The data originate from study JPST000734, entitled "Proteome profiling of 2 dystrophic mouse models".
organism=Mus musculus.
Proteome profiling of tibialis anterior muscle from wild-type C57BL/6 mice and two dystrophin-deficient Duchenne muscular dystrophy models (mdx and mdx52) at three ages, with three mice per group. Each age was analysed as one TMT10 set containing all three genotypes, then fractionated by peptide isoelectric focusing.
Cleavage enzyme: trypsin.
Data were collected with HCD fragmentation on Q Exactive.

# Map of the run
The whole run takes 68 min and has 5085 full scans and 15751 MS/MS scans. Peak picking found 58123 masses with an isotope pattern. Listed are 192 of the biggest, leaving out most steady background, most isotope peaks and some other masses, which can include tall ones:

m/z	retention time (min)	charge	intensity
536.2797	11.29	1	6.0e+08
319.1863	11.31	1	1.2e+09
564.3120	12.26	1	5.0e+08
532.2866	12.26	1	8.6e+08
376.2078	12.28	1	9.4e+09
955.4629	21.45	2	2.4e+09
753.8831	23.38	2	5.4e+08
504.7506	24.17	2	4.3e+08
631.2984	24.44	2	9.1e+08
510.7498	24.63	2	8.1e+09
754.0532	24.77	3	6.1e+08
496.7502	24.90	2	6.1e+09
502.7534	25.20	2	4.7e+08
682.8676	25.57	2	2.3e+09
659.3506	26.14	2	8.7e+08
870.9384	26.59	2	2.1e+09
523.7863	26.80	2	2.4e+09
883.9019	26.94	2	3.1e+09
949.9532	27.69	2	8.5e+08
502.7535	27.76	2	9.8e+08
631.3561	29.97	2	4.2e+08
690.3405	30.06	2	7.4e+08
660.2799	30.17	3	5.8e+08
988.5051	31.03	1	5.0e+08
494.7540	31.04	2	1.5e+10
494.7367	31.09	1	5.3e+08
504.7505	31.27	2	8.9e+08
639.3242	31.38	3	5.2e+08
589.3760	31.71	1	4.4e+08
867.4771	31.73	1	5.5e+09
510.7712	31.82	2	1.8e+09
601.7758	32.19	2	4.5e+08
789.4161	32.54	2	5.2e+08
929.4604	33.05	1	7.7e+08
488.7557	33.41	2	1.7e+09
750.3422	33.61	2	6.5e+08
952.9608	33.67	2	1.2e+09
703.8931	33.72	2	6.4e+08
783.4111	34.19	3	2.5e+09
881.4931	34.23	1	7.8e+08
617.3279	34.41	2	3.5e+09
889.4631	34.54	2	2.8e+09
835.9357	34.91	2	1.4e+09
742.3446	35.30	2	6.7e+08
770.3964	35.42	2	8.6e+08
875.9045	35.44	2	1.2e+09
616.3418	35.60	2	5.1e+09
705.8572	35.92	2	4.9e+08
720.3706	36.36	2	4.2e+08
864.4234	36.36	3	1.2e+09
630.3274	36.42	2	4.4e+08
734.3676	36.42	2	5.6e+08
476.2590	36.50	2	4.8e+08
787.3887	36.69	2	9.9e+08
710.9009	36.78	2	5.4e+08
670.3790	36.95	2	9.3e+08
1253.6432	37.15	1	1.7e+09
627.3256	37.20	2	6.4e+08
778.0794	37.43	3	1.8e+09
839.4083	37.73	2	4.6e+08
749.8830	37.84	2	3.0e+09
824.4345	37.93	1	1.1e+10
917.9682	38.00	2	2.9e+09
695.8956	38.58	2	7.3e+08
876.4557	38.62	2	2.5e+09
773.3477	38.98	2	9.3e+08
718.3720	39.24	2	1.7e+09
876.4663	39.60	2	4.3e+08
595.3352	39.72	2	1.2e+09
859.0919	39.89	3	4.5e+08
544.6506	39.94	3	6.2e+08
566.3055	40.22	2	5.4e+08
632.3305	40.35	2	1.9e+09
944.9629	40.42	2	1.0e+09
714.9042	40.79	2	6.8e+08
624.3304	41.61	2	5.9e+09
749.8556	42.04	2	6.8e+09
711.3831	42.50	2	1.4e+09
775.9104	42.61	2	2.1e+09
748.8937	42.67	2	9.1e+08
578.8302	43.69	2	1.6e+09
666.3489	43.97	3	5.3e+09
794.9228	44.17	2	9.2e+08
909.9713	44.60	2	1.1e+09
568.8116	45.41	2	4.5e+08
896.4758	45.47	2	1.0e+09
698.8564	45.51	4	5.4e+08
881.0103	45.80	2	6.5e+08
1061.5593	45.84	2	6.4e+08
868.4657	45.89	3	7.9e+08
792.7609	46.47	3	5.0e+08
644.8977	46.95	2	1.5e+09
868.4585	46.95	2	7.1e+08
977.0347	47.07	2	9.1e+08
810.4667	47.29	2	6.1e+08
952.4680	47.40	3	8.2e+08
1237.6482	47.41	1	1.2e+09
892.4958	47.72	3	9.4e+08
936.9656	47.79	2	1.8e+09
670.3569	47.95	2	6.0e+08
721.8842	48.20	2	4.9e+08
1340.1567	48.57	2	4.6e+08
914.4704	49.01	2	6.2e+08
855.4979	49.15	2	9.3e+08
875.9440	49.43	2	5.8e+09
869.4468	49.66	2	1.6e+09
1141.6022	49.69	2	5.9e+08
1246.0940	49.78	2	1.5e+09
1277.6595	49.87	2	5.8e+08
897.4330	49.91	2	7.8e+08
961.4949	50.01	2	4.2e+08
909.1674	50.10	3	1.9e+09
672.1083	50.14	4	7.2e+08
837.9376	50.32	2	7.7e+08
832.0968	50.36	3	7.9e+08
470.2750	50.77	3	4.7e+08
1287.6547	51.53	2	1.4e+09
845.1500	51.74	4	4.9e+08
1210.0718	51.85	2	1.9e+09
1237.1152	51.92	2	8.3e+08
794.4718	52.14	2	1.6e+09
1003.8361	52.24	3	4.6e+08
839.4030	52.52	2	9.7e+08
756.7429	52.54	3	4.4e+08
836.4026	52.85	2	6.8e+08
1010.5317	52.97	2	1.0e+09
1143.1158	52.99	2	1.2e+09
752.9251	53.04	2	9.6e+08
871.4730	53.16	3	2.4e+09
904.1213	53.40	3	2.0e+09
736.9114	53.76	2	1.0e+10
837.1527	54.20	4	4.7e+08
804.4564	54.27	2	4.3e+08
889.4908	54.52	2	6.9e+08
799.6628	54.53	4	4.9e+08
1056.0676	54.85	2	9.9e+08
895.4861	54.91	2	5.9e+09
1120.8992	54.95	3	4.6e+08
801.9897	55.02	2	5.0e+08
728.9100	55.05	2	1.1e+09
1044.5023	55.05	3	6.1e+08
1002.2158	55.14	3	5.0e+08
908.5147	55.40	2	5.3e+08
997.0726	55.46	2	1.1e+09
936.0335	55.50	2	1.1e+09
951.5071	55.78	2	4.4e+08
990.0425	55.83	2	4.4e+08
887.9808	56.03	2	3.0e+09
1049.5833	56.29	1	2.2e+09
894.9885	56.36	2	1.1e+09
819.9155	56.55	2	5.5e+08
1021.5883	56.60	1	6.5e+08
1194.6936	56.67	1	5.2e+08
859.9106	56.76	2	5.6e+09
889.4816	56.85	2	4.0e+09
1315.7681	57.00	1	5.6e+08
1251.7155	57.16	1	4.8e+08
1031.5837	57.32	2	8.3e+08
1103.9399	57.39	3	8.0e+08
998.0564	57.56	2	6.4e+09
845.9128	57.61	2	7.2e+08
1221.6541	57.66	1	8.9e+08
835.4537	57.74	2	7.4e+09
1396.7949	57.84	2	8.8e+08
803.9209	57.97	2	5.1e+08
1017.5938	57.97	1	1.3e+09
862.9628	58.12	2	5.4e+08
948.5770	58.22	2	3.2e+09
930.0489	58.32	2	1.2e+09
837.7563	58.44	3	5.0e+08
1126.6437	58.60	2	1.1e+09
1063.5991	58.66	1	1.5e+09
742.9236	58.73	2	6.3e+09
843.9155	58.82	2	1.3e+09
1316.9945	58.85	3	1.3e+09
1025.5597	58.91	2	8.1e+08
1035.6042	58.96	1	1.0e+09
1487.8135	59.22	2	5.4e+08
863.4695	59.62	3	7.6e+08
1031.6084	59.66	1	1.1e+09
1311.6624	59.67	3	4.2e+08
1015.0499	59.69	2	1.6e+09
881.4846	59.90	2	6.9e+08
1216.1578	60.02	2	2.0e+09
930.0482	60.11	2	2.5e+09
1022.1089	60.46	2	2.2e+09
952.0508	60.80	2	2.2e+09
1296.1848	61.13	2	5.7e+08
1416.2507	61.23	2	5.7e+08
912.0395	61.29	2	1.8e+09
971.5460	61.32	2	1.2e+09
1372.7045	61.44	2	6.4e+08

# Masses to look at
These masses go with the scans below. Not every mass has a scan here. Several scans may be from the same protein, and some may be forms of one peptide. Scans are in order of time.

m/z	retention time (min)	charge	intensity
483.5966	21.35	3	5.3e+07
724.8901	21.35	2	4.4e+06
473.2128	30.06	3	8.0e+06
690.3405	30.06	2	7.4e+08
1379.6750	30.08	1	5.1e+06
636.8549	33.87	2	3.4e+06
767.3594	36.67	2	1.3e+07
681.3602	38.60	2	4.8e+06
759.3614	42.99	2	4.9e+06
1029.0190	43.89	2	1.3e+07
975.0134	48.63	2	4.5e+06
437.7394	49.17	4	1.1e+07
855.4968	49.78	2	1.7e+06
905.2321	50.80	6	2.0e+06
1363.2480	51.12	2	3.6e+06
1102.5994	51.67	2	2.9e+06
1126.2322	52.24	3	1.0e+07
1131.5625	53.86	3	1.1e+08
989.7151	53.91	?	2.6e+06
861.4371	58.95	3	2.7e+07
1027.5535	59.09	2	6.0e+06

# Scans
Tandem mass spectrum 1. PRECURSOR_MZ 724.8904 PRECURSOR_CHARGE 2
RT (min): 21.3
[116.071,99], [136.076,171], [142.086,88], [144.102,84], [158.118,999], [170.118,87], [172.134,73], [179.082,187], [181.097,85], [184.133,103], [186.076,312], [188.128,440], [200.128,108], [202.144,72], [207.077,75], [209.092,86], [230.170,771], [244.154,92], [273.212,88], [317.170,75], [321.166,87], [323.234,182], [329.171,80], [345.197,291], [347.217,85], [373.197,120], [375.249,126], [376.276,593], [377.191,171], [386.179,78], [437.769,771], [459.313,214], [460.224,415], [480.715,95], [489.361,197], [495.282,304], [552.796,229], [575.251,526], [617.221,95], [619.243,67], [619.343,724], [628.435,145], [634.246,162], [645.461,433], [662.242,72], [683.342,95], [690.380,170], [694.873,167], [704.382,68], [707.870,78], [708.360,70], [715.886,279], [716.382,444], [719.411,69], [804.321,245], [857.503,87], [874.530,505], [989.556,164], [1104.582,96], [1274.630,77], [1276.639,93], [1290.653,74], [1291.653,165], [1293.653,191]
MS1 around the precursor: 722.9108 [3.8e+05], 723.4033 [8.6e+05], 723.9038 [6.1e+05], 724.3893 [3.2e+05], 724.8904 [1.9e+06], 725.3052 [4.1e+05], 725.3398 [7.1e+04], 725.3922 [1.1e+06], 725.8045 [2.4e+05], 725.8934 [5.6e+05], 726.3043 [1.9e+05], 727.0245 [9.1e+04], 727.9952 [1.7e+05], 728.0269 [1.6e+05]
Likeliest peptide: (+229.16)-DDDGGDRIK(+229.16) 0.99
What each peak is:
230.170  intact tag
345.197  b1
376.276  y1
386.179  GGDR internal
437.769  y6²⁺
460.224  b2
480.715  b7²⁺
489.361  y2
495.282  y7²⁺
552.796  y8²⁺
575.251  b3
628.435  y3-NH3
645.461  y3
715.886  precursor-H2O²⁺
716.382  precursor-NH3²⁺
804.321  b6
857.503  y6-NH3
874.530  y6
989.556  y7
1104.582  y8

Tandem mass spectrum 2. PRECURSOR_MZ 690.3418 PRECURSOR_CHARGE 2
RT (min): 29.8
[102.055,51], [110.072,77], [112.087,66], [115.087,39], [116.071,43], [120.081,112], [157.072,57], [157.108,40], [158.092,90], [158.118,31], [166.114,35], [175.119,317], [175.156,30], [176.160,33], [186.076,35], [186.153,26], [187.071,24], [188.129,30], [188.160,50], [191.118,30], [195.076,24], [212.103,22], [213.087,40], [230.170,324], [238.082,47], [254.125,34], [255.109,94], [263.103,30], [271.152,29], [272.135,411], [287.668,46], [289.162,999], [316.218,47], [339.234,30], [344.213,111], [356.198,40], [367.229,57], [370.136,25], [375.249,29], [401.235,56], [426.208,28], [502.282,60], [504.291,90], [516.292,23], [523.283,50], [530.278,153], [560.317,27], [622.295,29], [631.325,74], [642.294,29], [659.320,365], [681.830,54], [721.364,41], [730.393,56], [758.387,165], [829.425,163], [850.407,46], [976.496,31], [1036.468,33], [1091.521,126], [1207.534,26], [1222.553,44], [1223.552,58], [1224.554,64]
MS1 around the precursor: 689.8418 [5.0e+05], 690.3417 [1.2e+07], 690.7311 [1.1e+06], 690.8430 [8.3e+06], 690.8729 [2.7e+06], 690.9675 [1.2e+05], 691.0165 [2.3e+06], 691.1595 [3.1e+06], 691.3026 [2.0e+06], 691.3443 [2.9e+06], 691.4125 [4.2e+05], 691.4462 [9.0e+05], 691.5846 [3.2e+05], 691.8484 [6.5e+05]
Likeliest peptide: (+229.16)-NGEEVAFDNR 0.99
What each peak is:
102.055  E immonium
112.087  R-NH3 immonium
120.081  F immonium
157.108  y1-H2O
158.092  y1-NH3
175.119  y1
187.071  GE internal
230.170  intact tag
263.103  FD internal
271.152  y2-H2O
272.135  y2-NH3
289.162  y2
316.218  a1
344.213  b1
401.235  b2
502.282  a3
530.278  b3
622.295  y5
631.325  a4
642.294  b4-NH3
659.320  b4
681.830  precursor-NH3²⁺
721.364  y6
730.393  a5
758.387  b5
829.425  b6
850.407  y7
976.496  b7
1036.468  y9
1091.521  b8

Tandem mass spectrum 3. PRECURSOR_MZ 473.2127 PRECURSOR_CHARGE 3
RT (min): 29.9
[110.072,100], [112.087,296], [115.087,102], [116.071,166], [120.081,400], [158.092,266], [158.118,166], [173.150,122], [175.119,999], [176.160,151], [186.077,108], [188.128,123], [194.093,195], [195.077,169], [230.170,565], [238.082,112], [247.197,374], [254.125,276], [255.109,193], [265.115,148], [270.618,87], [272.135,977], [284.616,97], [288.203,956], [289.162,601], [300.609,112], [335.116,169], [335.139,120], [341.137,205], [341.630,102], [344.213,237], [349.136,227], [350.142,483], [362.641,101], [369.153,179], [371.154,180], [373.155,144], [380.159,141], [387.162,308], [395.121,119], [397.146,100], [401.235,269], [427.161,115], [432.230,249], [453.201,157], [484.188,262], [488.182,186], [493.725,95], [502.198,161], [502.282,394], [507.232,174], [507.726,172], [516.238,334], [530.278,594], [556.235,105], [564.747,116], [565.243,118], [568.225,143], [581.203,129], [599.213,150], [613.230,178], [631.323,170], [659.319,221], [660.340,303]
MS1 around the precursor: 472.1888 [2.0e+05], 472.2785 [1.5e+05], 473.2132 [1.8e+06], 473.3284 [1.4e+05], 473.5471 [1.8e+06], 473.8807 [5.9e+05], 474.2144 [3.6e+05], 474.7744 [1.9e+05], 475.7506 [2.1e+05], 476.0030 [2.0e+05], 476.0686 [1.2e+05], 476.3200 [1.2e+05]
Likeliest peptide: no reliable match

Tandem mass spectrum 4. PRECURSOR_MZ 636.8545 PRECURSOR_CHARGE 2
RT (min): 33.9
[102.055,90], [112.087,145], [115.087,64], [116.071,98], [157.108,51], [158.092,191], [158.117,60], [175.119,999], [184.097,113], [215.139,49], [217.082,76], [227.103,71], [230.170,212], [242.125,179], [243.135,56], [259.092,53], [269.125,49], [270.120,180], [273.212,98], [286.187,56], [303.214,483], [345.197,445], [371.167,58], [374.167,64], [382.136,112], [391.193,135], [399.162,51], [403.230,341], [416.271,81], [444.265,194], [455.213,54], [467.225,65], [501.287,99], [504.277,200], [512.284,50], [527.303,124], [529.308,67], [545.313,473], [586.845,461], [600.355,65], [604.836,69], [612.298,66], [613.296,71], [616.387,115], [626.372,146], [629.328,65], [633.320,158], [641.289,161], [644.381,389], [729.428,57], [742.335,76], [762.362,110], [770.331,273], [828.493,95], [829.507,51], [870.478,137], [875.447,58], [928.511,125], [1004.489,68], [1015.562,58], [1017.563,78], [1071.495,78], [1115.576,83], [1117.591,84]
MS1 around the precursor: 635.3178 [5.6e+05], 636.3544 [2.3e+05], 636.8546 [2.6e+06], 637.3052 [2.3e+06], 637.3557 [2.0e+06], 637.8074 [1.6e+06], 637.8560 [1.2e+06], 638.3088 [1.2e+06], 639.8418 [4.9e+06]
Likeliest peptide: (+229.16)-DVTVPEK(+100.02)R 0.90
What each peak is:
102.055  E immonium
112.087  R-NH3 immonium
157.108  y1-H2O
158.092  y1-NH3
175.119  y1
227.103  PE internal
230.170  intact tag
345.197  b1
403.230  y2
416.271  a2
444.265  b2
455.213  PEK(+100.02) internal
527.303  b3-H2O
545.313  b3
612.298  y4-NH3
616.387  a4
626.372  b4-H2O
629.328  y4
644.381  b4
870.478  b6
928.511  y7

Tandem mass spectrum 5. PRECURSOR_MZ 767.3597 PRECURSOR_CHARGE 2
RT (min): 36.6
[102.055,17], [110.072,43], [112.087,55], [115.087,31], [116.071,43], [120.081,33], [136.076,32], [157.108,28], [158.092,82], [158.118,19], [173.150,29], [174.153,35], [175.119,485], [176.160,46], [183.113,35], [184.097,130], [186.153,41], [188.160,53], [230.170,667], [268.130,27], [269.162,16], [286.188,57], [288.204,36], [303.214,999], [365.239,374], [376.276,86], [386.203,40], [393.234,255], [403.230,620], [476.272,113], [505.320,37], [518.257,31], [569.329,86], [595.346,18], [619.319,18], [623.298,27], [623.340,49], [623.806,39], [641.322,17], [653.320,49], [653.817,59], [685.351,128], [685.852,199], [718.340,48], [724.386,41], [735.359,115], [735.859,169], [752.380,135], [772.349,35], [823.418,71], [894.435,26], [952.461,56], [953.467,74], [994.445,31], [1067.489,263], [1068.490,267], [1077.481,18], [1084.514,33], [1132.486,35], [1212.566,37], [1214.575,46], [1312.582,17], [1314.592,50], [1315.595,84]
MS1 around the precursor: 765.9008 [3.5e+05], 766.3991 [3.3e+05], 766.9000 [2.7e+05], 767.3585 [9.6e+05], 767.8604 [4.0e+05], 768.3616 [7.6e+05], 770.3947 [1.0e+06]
Likeliest peptide: (+229.16)-YM(+15.99)FEAEDK(+100.02)R 0.90
What each peak is:
102.055  E immonium
112.087  R-NH3 immonium
120.081  F immonium
136.076  Y immonium
157.108  y1-H2O
158.092  y1-NH3
175.119  y1
230.170  intact tag
365.239  a1
386.203  y2-NH3
393.234  b1
403.230  y2
476.272  b2-CH4SO
518.257  y3
623.340  b3-CH4SO
718.340  y5
735.359  precursor-CH4SO²⁺
735.859  precursor-CH4SO²⁺+i
752.380  b4-CH4SO
823.418  b5-CH4SO
952.461  b6-CH4SO
994.445  y7
1067.489  b7-CH4SO
1068.490  b7-CH4SO+i
1077.481  y8-CH4SO

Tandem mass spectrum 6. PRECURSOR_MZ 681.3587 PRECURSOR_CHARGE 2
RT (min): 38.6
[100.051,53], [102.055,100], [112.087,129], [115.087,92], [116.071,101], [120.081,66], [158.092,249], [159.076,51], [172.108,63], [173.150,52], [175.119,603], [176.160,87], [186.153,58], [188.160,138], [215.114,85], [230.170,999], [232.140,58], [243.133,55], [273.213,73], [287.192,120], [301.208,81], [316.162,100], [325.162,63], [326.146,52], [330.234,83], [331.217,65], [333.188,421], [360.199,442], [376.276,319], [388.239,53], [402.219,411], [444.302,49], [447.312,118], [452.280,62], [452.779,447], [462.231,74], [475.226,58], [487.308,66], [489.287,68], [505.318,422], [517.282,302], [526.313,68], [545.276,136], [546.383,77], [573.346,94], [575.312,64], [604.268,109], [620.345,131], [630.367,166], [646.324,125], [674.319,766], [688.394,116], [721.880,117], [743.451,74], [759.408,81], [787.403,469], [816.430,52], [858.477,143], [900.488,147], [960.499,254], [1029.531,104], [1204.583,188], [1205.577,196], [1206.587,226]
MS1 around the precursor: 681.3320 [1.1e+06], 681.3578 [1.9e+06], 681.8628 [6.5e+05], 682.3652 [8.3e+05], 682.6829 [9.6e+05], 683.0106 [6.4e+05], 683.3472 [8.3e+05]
Likeliest peptide: (+229.16)-GDE(+14.02)EIIETGR 0.90
What each peak is:
102.055  E immonium
112.087  R-NH3 immonium
158.092  y1-NH3
159.076  TG internal
175.119  y1
215.114  y2-NH3
230.170  intact tag
232.140  y2
243.133  EI internal
287.192  b1
316.162  y3-NH3
333.188  y3
402.219  b2
462.231  y4
517.282  a3
545.276  b3
575.312  y5
646.324  a4
674.319  b4
688.394  y6
759.408  a5
787.403  b5
900.488  b6
960.499  y8
1029.531  b7

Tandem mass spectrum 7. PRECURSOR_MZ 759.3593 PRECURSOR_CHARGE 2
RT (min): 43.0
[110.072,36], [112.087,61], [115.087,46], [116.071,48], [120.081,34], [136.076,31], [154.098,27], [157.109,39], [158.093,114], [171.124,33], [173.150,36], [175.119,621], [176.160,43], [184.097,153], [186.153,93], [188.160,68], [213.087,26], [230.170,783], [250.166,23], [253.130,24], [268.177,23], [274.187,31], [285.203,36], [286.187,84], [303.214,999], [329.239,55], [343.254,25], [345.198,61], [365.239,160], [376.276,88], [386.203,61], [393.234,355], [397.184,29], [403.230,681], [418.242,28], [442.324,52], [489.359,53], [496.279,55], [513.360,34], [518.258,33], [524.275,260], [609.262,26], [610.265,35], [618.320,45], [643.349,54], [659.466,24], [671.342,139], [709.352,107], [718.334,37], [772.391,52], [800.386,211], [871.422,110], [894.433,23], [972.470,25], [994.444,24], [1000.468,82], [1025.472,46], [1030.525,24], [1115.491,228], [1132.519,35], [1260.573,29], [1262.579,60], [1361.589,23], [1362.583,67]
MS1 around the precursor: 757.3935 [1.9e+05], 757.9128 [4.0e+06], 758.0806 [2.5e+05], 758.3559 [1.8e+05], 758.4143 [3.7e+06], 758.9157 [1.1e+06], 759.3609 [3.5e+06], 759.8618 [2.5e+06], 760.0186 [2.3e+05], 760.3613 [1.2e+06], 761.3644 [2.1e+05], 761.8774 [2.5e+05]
Against scan 5, this peptide measures about 16.00 Da lighter. The peaks in common include that scan's b1, y1, y2, y3, y5 and y7.
Likeliest peptide: (+229.16)-YMFEAEDK(+100.02)R 0.90
What each peak is:
112.087  R-NH3 immonium
120.081  F immonium
136.076  Y immonium
157.109  y1-H2O
158.093  y1-NH3
175.119  y1
230.170  intact tag
365.239  a1
386.203  y2-NH3
393.234  b1
403.230  y2
496.279  a2
518.258  y3
524.275  b2
643.349  a3
671.342  b3
718.334  y5
772.391  a4
800.386  b4
871.422  b5
972.470  a6
994.444  y7
1000.468  b6
1115.491  b7

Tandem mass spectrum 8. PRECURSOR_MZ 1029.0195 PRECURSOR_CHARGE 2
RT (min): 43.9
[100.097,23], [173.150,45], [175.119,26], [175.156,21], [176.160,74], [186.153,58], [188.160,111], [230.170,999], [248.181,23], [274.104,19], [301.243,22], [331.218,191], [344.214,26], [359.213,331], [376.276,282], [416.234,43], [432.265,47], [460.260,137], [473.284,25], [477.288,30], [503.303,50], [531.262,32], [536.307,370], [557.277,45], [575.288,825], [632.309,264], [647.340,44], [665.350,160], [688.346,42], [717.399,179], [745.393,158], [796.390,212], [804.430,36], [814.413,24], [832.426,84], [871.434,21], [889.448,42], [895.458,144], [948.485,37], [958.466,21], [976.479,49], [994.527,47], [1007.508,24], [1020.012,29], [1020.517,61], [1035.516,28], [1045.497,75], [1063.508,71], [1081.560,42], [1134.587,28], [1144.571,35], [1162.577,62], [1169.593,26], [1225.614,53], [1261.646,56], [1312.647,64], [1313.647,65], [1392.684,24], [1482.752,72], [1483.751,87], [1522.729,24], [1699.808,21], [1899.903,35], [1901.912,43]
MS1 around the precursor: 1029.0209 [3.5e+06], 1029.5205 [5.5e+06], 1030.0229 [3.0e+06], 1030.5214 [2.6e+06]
Likeliest peptide: (+229.16)-ETN(+0.98)GLSGSSVVMEC(+57.02)K(+229.16) 0.99
What each peak is:
230.170  intact tag
274.104  TN(+0.98)G internal
331.218  a1
359.213  b1
376.276  y1
432.265  a2
460.260  b2
536.307  y2
557.277  b3-H2O
575.288  b3
632.309  b4
647.340  y3-H2O
665.350  y3
717.399  a5
745.393  b5
796.390  y4
804.430  a6
814.413  b6-H2O
832.426  b6
871.434  b7-H2O
889.448  b7
895.458  y5
948.485  a8
958.466  b8-H2O
976.479  b8
994.527  y6
1020.012  precursor-H2O²⁺
1020.517  precursor-H2O²⁺+i
1035.516  a9
1045.497  b9-H2O
1063.508  b9
1081.560  y7
1134.587  a10
1144.571  b10-H2O
1162.577  b10
1225.614  y9
1261.646  b11
1312.647  y10
1313.647  y10+i
1392.684  b12
1482.752  y12
1483.751  y12+i

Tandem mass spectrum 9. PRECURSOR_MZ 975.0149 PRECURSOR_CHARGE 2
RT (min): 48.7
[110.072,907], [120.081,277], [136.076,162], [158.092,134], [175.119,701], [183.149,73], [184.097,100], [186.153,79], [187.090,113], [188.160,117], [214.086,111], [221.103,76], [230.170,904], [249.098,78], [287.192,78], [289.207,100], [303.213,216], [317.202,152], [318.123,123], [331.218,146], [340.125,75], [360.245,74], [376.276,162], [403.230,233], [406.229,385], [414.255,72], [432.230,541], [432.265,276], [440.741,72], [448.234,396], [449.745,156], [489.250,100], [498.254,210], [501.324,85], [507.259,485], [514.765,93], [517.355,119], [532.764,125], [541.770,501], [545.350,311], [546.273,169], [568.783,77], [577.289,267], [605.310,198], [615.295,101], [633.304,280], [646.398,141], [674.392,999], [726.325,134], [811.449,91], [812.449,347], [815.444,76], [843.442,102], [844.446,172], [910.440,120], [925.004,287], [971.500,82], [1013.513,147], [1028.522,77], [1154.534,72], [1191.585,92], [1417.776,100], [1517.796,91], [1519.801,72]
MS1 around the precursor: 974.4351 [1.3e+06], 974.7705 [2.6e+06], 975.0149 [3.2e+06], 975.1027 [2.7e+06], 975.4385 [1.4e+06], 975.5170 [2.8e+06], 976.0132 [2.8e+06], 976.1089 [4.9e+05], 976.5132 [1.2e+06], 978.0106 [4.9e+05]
Likeliest peptide: no reliable match

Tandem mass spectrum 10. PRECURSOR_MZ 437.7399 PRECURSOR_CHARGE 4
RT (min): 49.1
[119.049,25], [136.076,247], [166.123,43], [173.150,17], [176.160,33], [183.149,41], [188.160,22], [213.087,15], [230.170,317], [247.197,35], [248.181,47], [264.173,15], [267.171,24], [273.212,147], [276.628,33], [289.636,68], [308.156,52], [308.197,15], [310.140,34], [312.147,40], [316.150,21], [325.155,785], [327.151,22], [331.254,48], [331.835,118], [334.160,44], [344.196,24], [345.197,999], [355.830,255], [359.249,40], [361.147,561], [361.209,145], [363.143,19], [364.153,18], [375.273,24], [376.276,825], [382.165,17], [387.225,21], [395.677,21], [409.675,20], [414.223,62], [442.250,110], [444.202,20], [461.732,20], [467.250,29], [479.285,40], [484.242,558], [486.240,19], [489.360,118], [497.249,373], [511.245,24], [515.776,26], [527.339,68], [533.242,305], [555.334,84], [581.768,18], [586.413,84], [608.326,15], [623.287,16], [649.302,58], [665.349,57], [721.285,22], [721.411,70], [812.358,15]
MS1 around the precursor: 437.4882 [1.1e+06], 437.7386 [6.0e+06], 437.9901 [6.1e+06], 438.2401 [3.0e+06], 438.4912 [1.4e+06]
Likeliest peptide: no peptide assigned

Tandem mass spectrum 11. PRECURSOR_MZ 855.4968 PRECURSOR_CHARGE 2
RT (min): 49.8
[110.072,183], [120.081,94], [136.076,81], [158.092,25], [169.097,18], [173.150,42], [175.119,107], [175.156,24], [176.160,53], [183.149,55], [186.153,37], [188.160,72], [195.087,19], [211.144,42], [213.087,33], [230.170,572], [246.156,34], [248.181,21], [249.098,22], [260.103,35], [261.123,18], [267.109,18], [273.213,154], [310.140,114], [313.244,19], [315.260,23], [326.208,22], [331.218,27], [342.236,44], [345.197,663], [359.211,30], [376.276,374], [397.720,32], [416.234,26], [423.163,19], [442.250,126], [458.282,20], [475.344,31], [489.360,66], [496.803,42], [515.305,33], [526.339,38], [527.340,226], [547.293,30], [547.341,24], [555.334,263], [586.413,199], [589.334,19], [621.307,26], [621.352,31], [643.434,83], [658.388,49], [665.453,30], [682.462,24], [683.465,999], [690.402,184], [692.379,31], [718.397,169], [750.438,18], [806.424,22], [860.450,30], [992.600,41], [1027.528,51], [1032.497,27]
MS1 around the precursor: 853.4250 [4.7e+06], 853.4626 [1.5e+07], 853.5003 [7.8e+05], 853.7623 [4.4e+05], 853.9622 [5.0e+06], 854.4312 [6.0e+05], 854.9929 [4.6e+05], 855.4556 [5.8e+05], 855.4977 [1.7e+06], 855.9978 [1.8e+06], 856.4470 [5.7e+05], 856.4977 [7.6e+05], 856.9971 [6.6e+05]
Likeliest peptide: (+229.16)-DPIYPPDPPIK(+229.16) 0.99
What each peak is:
136.076  Y immonium
183.149  PI-CO internal
211.144  PI internal
213.087  PD internal
230.170  intact tag
261.123  YP internal
310.140  PPD internal
345.197  b1
376.276  y1
442.250  b2
489.360  y2
496.803  y7²⁺
527.340  a3
555.334  b3
586.413  y3
665.453  y4-H2O
683.465  y4
690.402  a4
718.397  b4
992.600  y7
1027.528  b7

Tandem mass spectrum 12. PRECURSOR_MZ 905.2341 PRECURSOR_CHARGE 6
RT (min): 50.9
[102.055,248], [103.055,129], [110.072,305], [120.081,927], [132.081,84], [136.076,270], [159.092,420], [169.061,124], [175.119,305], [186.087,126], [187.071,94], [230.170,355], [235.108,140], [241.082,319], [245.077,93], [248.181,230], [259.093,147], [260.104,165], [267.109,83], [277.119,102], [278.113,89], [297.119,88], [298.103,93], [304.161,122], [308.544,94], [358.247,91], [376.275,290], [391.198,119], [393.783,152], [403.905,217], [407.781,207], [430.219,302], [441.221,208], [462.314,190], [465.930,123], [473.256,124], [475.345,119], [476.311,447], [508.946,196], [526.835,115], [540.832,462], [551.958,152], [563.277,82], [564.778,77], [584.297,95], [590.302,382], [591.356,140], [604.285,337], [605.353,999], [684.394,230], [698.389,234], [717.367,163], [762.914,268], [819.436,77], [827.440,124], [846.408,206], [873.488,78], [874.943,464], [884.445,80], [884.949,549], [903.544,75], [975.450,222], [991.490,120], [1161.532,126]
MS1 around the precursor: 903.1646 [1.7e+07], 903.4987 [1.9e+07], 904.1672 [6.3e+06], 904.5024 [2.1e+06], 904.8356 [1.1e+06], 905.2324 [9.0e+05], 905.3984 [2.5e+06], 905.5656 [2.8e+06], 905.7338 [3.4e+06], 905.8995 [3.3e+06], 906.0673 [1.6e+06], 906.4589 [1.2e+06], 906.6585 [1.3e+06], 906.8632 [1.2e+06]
Likeliest peptide: (+229.16)-K(+229.16)QVHEEWEEDFEEGQEYYEREEGYDEGEEEWEEIYHER 0.90
What each peak is:
102.055  E immonium
110.072  H immonium
120.081  F immonium
136.076  Y immonium
159.092  W immonium
169.061  EG-H2O internal
175.119  y1
186.087  GQ internal
187.071  EG internal
230.170  intact tag
241.082  EE-H2O internal
245.077  ED internal
259.093  EE internal
267.109  HE internal
277.119  FE internal
304.161  y2
358.247  b2²⁺
403.905  b6³⁺
407.781  b3²⁺
441.221  y3
465.930  b7³⁺
476.311  b4²⁺
508.946  b8³⁺
540.832  b5²⁺
551.958  b9³⁺
590.302  b10³⁺
604.285  y4
605.353  b6²⁺
698.389  b7²⁺
717.367  y5
762.914  b8²⁺
827.440  b9²⁺
846.408  y6
884.949  b10²⁺
975.450  y7
1161.532  y8

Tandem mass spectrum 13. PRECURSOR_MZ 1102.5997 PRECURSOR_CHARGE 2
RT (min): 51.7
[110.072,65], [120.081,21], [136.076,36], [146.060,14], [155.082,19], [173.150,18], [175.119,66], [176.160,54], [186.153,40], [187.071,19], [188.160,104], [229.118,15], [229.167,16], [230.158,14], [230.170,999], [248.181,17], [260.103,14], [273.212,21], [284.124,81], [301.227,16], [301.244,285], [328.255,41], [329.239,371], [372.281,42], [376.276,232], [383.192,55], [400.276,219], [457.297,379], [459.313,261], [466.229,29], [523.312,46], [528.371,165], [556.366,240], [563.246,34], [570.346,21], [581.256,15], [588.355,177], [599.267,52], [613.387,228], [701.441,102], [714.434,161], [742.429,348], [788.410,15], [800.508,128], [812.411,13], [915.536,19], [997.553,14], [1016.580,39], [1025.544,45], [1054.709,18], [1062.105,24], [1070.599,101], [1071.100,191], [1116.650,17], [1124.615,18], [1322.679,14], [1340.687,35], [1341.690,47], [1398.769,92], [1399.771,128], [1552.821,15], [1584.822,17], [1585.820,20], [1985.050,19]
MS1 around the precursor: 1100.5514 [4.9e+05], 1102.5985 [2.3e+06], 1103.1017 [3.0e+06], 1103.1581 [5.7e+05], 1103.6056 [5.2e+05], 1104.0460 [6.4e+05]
Likeliest peptide: (+229.16)-VAGVGEPGEVTDVIEM(+15.99)K(+229.16) 0.99
What each peak is:
155.082  PG internal
187.071  GE internal
229.118  EV internal
230.170  intact tag
284.124  GEP internal
301.244  a1
329.239  b1
372.281  a2
376.276  y1
383.192  VGEP internal
400.276  b2
457.297  b3
459.313  y2-CH4SO
523.312  y2
528.371  a4
556.366  b4
588.355  y3-CH4SO
599.267  PGEVTD internal
613.387  b5
701.441  y4-CH4SO
714.434  a6
742.429  b6
800.508  y5-CH4SO
915.536  y6-CH4SO
997.553  a9
1016.580  y7-CH4SO
1025.544  b9
1070.599  precursor-CH4SO²⁺
1071.100  precursor-CH4SO²⁺+i
1124.615  b10
1322.679  b12-H2O
1340.687  b12
1341.690  b12+i
1398.769  y11-CH4SO
1399.771  y11-CH4SO+i
1584.822  y13-CH4SO
1585.820  y13-CH4SO+i

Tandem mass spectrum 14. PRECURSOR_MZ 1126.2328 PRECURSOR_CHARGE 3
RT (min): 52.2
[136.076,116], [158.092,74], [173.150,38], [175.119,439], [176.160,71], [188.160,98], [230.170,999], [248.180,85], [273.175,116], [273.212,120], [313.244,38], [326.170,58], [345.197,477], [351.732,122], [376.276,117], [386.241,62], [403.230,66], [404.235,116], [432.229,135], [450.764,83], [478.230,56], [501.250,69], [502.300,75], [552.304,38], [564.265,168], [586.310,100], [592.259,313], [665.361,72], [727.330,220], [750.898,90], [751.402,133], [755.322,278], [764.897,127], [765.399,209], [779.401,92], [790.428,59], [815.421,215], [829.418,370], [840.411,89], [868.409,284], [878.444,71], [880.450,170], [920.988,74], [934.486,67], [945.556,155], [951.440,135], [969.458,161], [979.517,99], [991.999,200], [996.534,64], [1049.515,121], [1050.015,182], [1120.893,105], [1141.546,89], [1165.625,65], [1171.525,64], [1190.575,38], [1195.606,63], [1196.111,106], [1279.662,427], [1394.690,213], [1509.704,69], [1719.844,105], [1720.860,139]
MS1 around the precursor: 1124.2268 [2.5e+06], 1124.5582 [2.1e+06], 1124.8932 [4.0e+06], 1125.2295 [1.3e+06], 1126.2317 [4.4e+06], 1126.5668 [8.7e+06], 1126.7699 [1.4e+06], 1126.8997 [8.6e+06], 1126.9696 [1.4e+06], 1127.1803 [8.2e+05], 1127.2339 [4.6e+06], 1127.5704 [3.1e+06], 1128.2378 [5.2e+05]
Likeliest peptide: (+229.16)-DSC(+57.02)YLTW(+15.99)K(+229.16)EPLDDGGSVVTNYVVER 0.90
What each peak is:
136.076  Y immonium
158.092  y1-NH3
175.119  y1
230.170  intact tag
326.170  PLD internal
345.197  b1
403.230  y3
404.235  a2
432.229  b2
478.230  VTNY internal
502.300  y4
564.265  a3
592.259  b3
665.361  y5
727.330  a4
755.322  b4
764.897  b8²⁺
765.399  b8²⁺+i
779.401  y6
790.428  TW(+15.99)K(+229.16)E internal
829.418  b9²⁺
840.411  a5
868.409  b5
880.450  y7
934.486  b11²⁺
951.440  b6-H2O
969.458  b6
979.517  y8
991.999  b12²⁺
1049.515  b13²⁺
1050.015  b13²⁺+i
1141.546  b16-NH3²⁺
1165.625  y10
1171.525  b7
1190.575  b17-H2O²⁺
1195.606  y19-H2O²⁺
1196.111  y19-NH3²⁺
1279.662  y12
1394.690  y13
1509.704  y14
1719.844  y16
1720.860  y16+i

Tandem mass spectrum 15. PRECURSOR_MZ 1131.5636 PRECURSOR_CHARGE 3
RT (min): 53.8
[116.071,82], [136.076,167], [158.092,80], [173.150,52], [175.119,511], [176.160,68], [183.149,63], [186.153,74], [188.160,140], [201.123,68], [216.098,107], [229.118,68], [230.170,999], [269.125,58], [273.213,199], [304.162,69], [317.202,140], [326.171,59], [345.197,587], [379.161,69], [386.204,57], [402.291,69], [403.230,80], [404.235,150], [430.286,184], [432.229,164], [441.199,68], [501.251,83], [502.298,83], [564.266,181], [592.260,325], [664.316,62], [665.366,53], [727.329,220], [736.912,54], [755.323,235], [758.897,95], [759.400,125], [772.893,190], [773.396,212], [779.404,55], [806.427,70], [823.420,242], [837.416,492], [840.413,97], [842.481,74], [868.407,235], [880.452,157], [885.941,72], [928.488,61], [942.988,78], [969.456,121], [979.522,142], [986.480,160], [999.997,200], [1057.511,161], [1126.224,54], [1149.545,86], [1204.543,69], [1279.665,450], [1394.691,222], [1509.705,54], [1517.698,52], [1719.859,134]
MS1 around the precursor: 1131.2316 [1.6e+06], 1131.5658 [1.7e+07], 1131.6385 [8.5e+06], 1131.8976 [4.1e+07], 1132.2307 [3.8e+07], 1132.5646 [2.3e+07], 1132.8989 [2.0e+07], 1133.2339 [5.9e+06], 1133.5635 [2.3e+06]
Compared with scan 14, this peptide measures about 15.99 Da heavier. Shared peaks include that scan's y5, y6, y7, y8, y12, y13, y14 and y16. Moved by the same mass, divided by the ion's charge: scan 14's b8²⁺ to 772.893, b9²⁺ to 837.416, b12²⁺ to 999.997, b13²⁺ to 1057.511.
Likeliest peptide: (+229.16)-DSC(+57.02)YLTW(+31.99)K(+229.16)EPLDDGGSVVTNYVVER 0.90
What each peak is:
136.076  Y immonium
158.092  y1-NH3
175.119  y1
201.123  VT internal
216.098  TN internal
229.118  LD internal
230.170  intact tag
304.162  y2
317.202  a1
326.171  PLD internal
345.197  b1
379.161  TNY internal
386.204  y3-NH3
403.230  y3
404.235  a2
432.229  b2
441.199  PLDD internal
502.298  y4
564.266  a3
592.260  b3
665.366  y5
727.329  a4
755.323  b4
772.893  b8²⁺
773.396  b8²⁺+i
779.404  y6
806.427  TW(+31.99)K(+229.16)E internal
837.416  b9²⁺
840.413  a5
868.407  b5
880.452  y7
885.941  b10²⁺
969.456  b6
979.522  y8
999.997  b12²⁺
1057.511  b13²⁺
1149.545  b16-NH3²⁺
1279.665  y12
1394.691  y13
1509.705  y14
1719.859  y16

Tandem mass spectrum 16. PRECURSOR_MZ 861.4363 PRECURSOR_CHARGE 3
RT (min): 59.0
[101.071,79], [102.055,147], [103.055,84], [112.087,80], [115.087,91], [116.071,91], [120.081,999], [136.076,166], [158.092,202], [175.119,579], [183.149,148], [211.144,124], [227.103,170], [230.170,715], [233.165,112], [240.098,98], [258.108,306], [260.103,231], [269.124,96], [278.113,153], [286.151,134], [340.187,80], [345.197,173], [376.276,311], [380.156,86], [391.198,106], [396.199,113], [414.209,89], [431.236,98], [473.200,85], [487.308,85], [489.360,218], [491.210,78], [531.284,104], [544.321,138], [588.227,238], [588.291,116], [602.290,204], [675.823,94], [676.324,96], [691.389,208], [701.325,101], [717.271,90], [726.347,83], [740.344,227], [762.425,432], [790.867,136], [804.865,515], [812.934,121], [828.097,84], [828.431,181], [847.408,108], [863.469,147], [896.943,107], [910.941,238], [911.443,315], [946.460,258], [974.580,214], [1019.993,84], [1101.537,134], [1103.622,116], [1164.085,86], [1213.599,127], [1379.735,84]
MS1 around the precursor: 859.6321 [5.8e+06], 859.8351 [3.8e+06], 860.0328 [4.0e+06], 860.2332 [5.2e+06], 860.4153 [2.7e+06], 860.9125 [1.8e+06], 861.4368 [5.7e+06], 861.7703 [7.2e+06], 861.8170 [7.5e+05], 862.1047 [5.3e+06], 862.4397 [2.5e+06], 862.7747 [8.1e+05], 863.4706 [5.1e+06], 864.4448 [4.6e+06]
Likeliest peptide: (+229.16)-SERDEK(+100.02)EFEELVAFIQQR 0.85; else another sequence or form 0.15
What each peak is:
101.071  Q immonium
102.055  E immonium
112.087  R-NH3 immonium
120.081  F immonium
158.092  y1-NH3
175.119  y1
230.170  intact tag
286.151  y2-NH3
414.209  y3-NH3
431.236  y3
544.321  y4
602.290  b7²⁺
675.823  b8²⁺
676.324  b8²⁺+i
691.389  y5
740.344  b9²⁺
762.425  y6
804.865  b10²⁺
910.941  b12²⁺
911.443  b12²⁺+i
946.460  b13²⁺
974.580  y8
1019.993  b14²⁺
1103.622  y9
1379.735  y11

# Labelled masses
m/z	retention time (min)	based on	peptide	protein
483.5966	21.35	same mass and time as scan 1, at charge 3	(+229.16)-DDDGGDRIK(+229.16)	Ttn
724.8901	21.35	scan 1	(+229.16)-DDDGGDRIK(+229.16)	Ttn
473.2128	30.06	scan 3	unknown	-
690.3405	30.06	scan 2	(+229.16)-NGEEVAFDNR	Ttn
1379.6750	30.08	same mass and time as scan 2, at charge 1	(+229.16)-NGEEVAFDNR	Ttn
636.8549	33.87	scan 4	(+229.16)-DVTVPEK(+100.02)R	Ttn
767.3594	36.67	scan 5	(+229.16)-YM(+15.99)FEAEDK(+100.02)R	Ttn
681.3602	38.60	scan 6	(+229.16)-GDE(+14.02)EIIETGR	Ttn
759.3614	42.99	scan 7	(+229.16)-YMFEAEDK(+100.02)R	Ttn
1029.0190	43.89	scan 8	(+229.16)-ETN(+0.98)GLSGSSVVMEC(+57.02)K(+229.16)	Ttn
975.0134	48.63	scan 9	unknown	-
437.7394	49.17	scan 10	unknown	-
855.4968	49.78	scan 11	(+229.16)-DPIYPPDPPIK(+229.16)	Ttn
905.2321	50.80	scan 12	(+229.16)-K(+229.16)QVHEEWEEDFEEGQEYYEREEGYDEGEEEWEEIYHER	Ttn
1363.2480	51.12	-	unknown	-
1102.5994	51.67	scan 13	(+229.16)-VAGVGEPGEVTDVIEM(+15.99)K(+229.16)	Ttn
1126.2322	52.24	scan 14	(+229.16)-DSC(+57.02)YLTW(+15.99)K(+229.16)EPLDDGGSVVTNYVVER	Ttn
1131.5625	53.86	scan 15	(+229.16)-DSC(+57.02)YLTW(+31.99)K(+229.16)EPLDDGGSVVTNYVVER	Ttn
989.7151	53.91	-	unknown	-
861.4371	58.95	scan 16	(+229.16)-SERDEK(+100.02)EFEELVAFIQQR	Ttn
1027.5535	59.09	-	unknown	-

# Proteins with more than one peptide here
- Scans 1, 2, 4, 5, 6, 7, 8, 11, 12, 13, 14, 15 and 16: 11 peptides of Titin (Ttn, A2ASS6). These scans cover residues 8578-8592, 9520-9537, 9997-10034, 13283-13290, 13698-13706, 14287-14296, 14558-14567, 17725-17733, 17796-17806, 18289-18305 and 19113-19137 of its 35213 residues.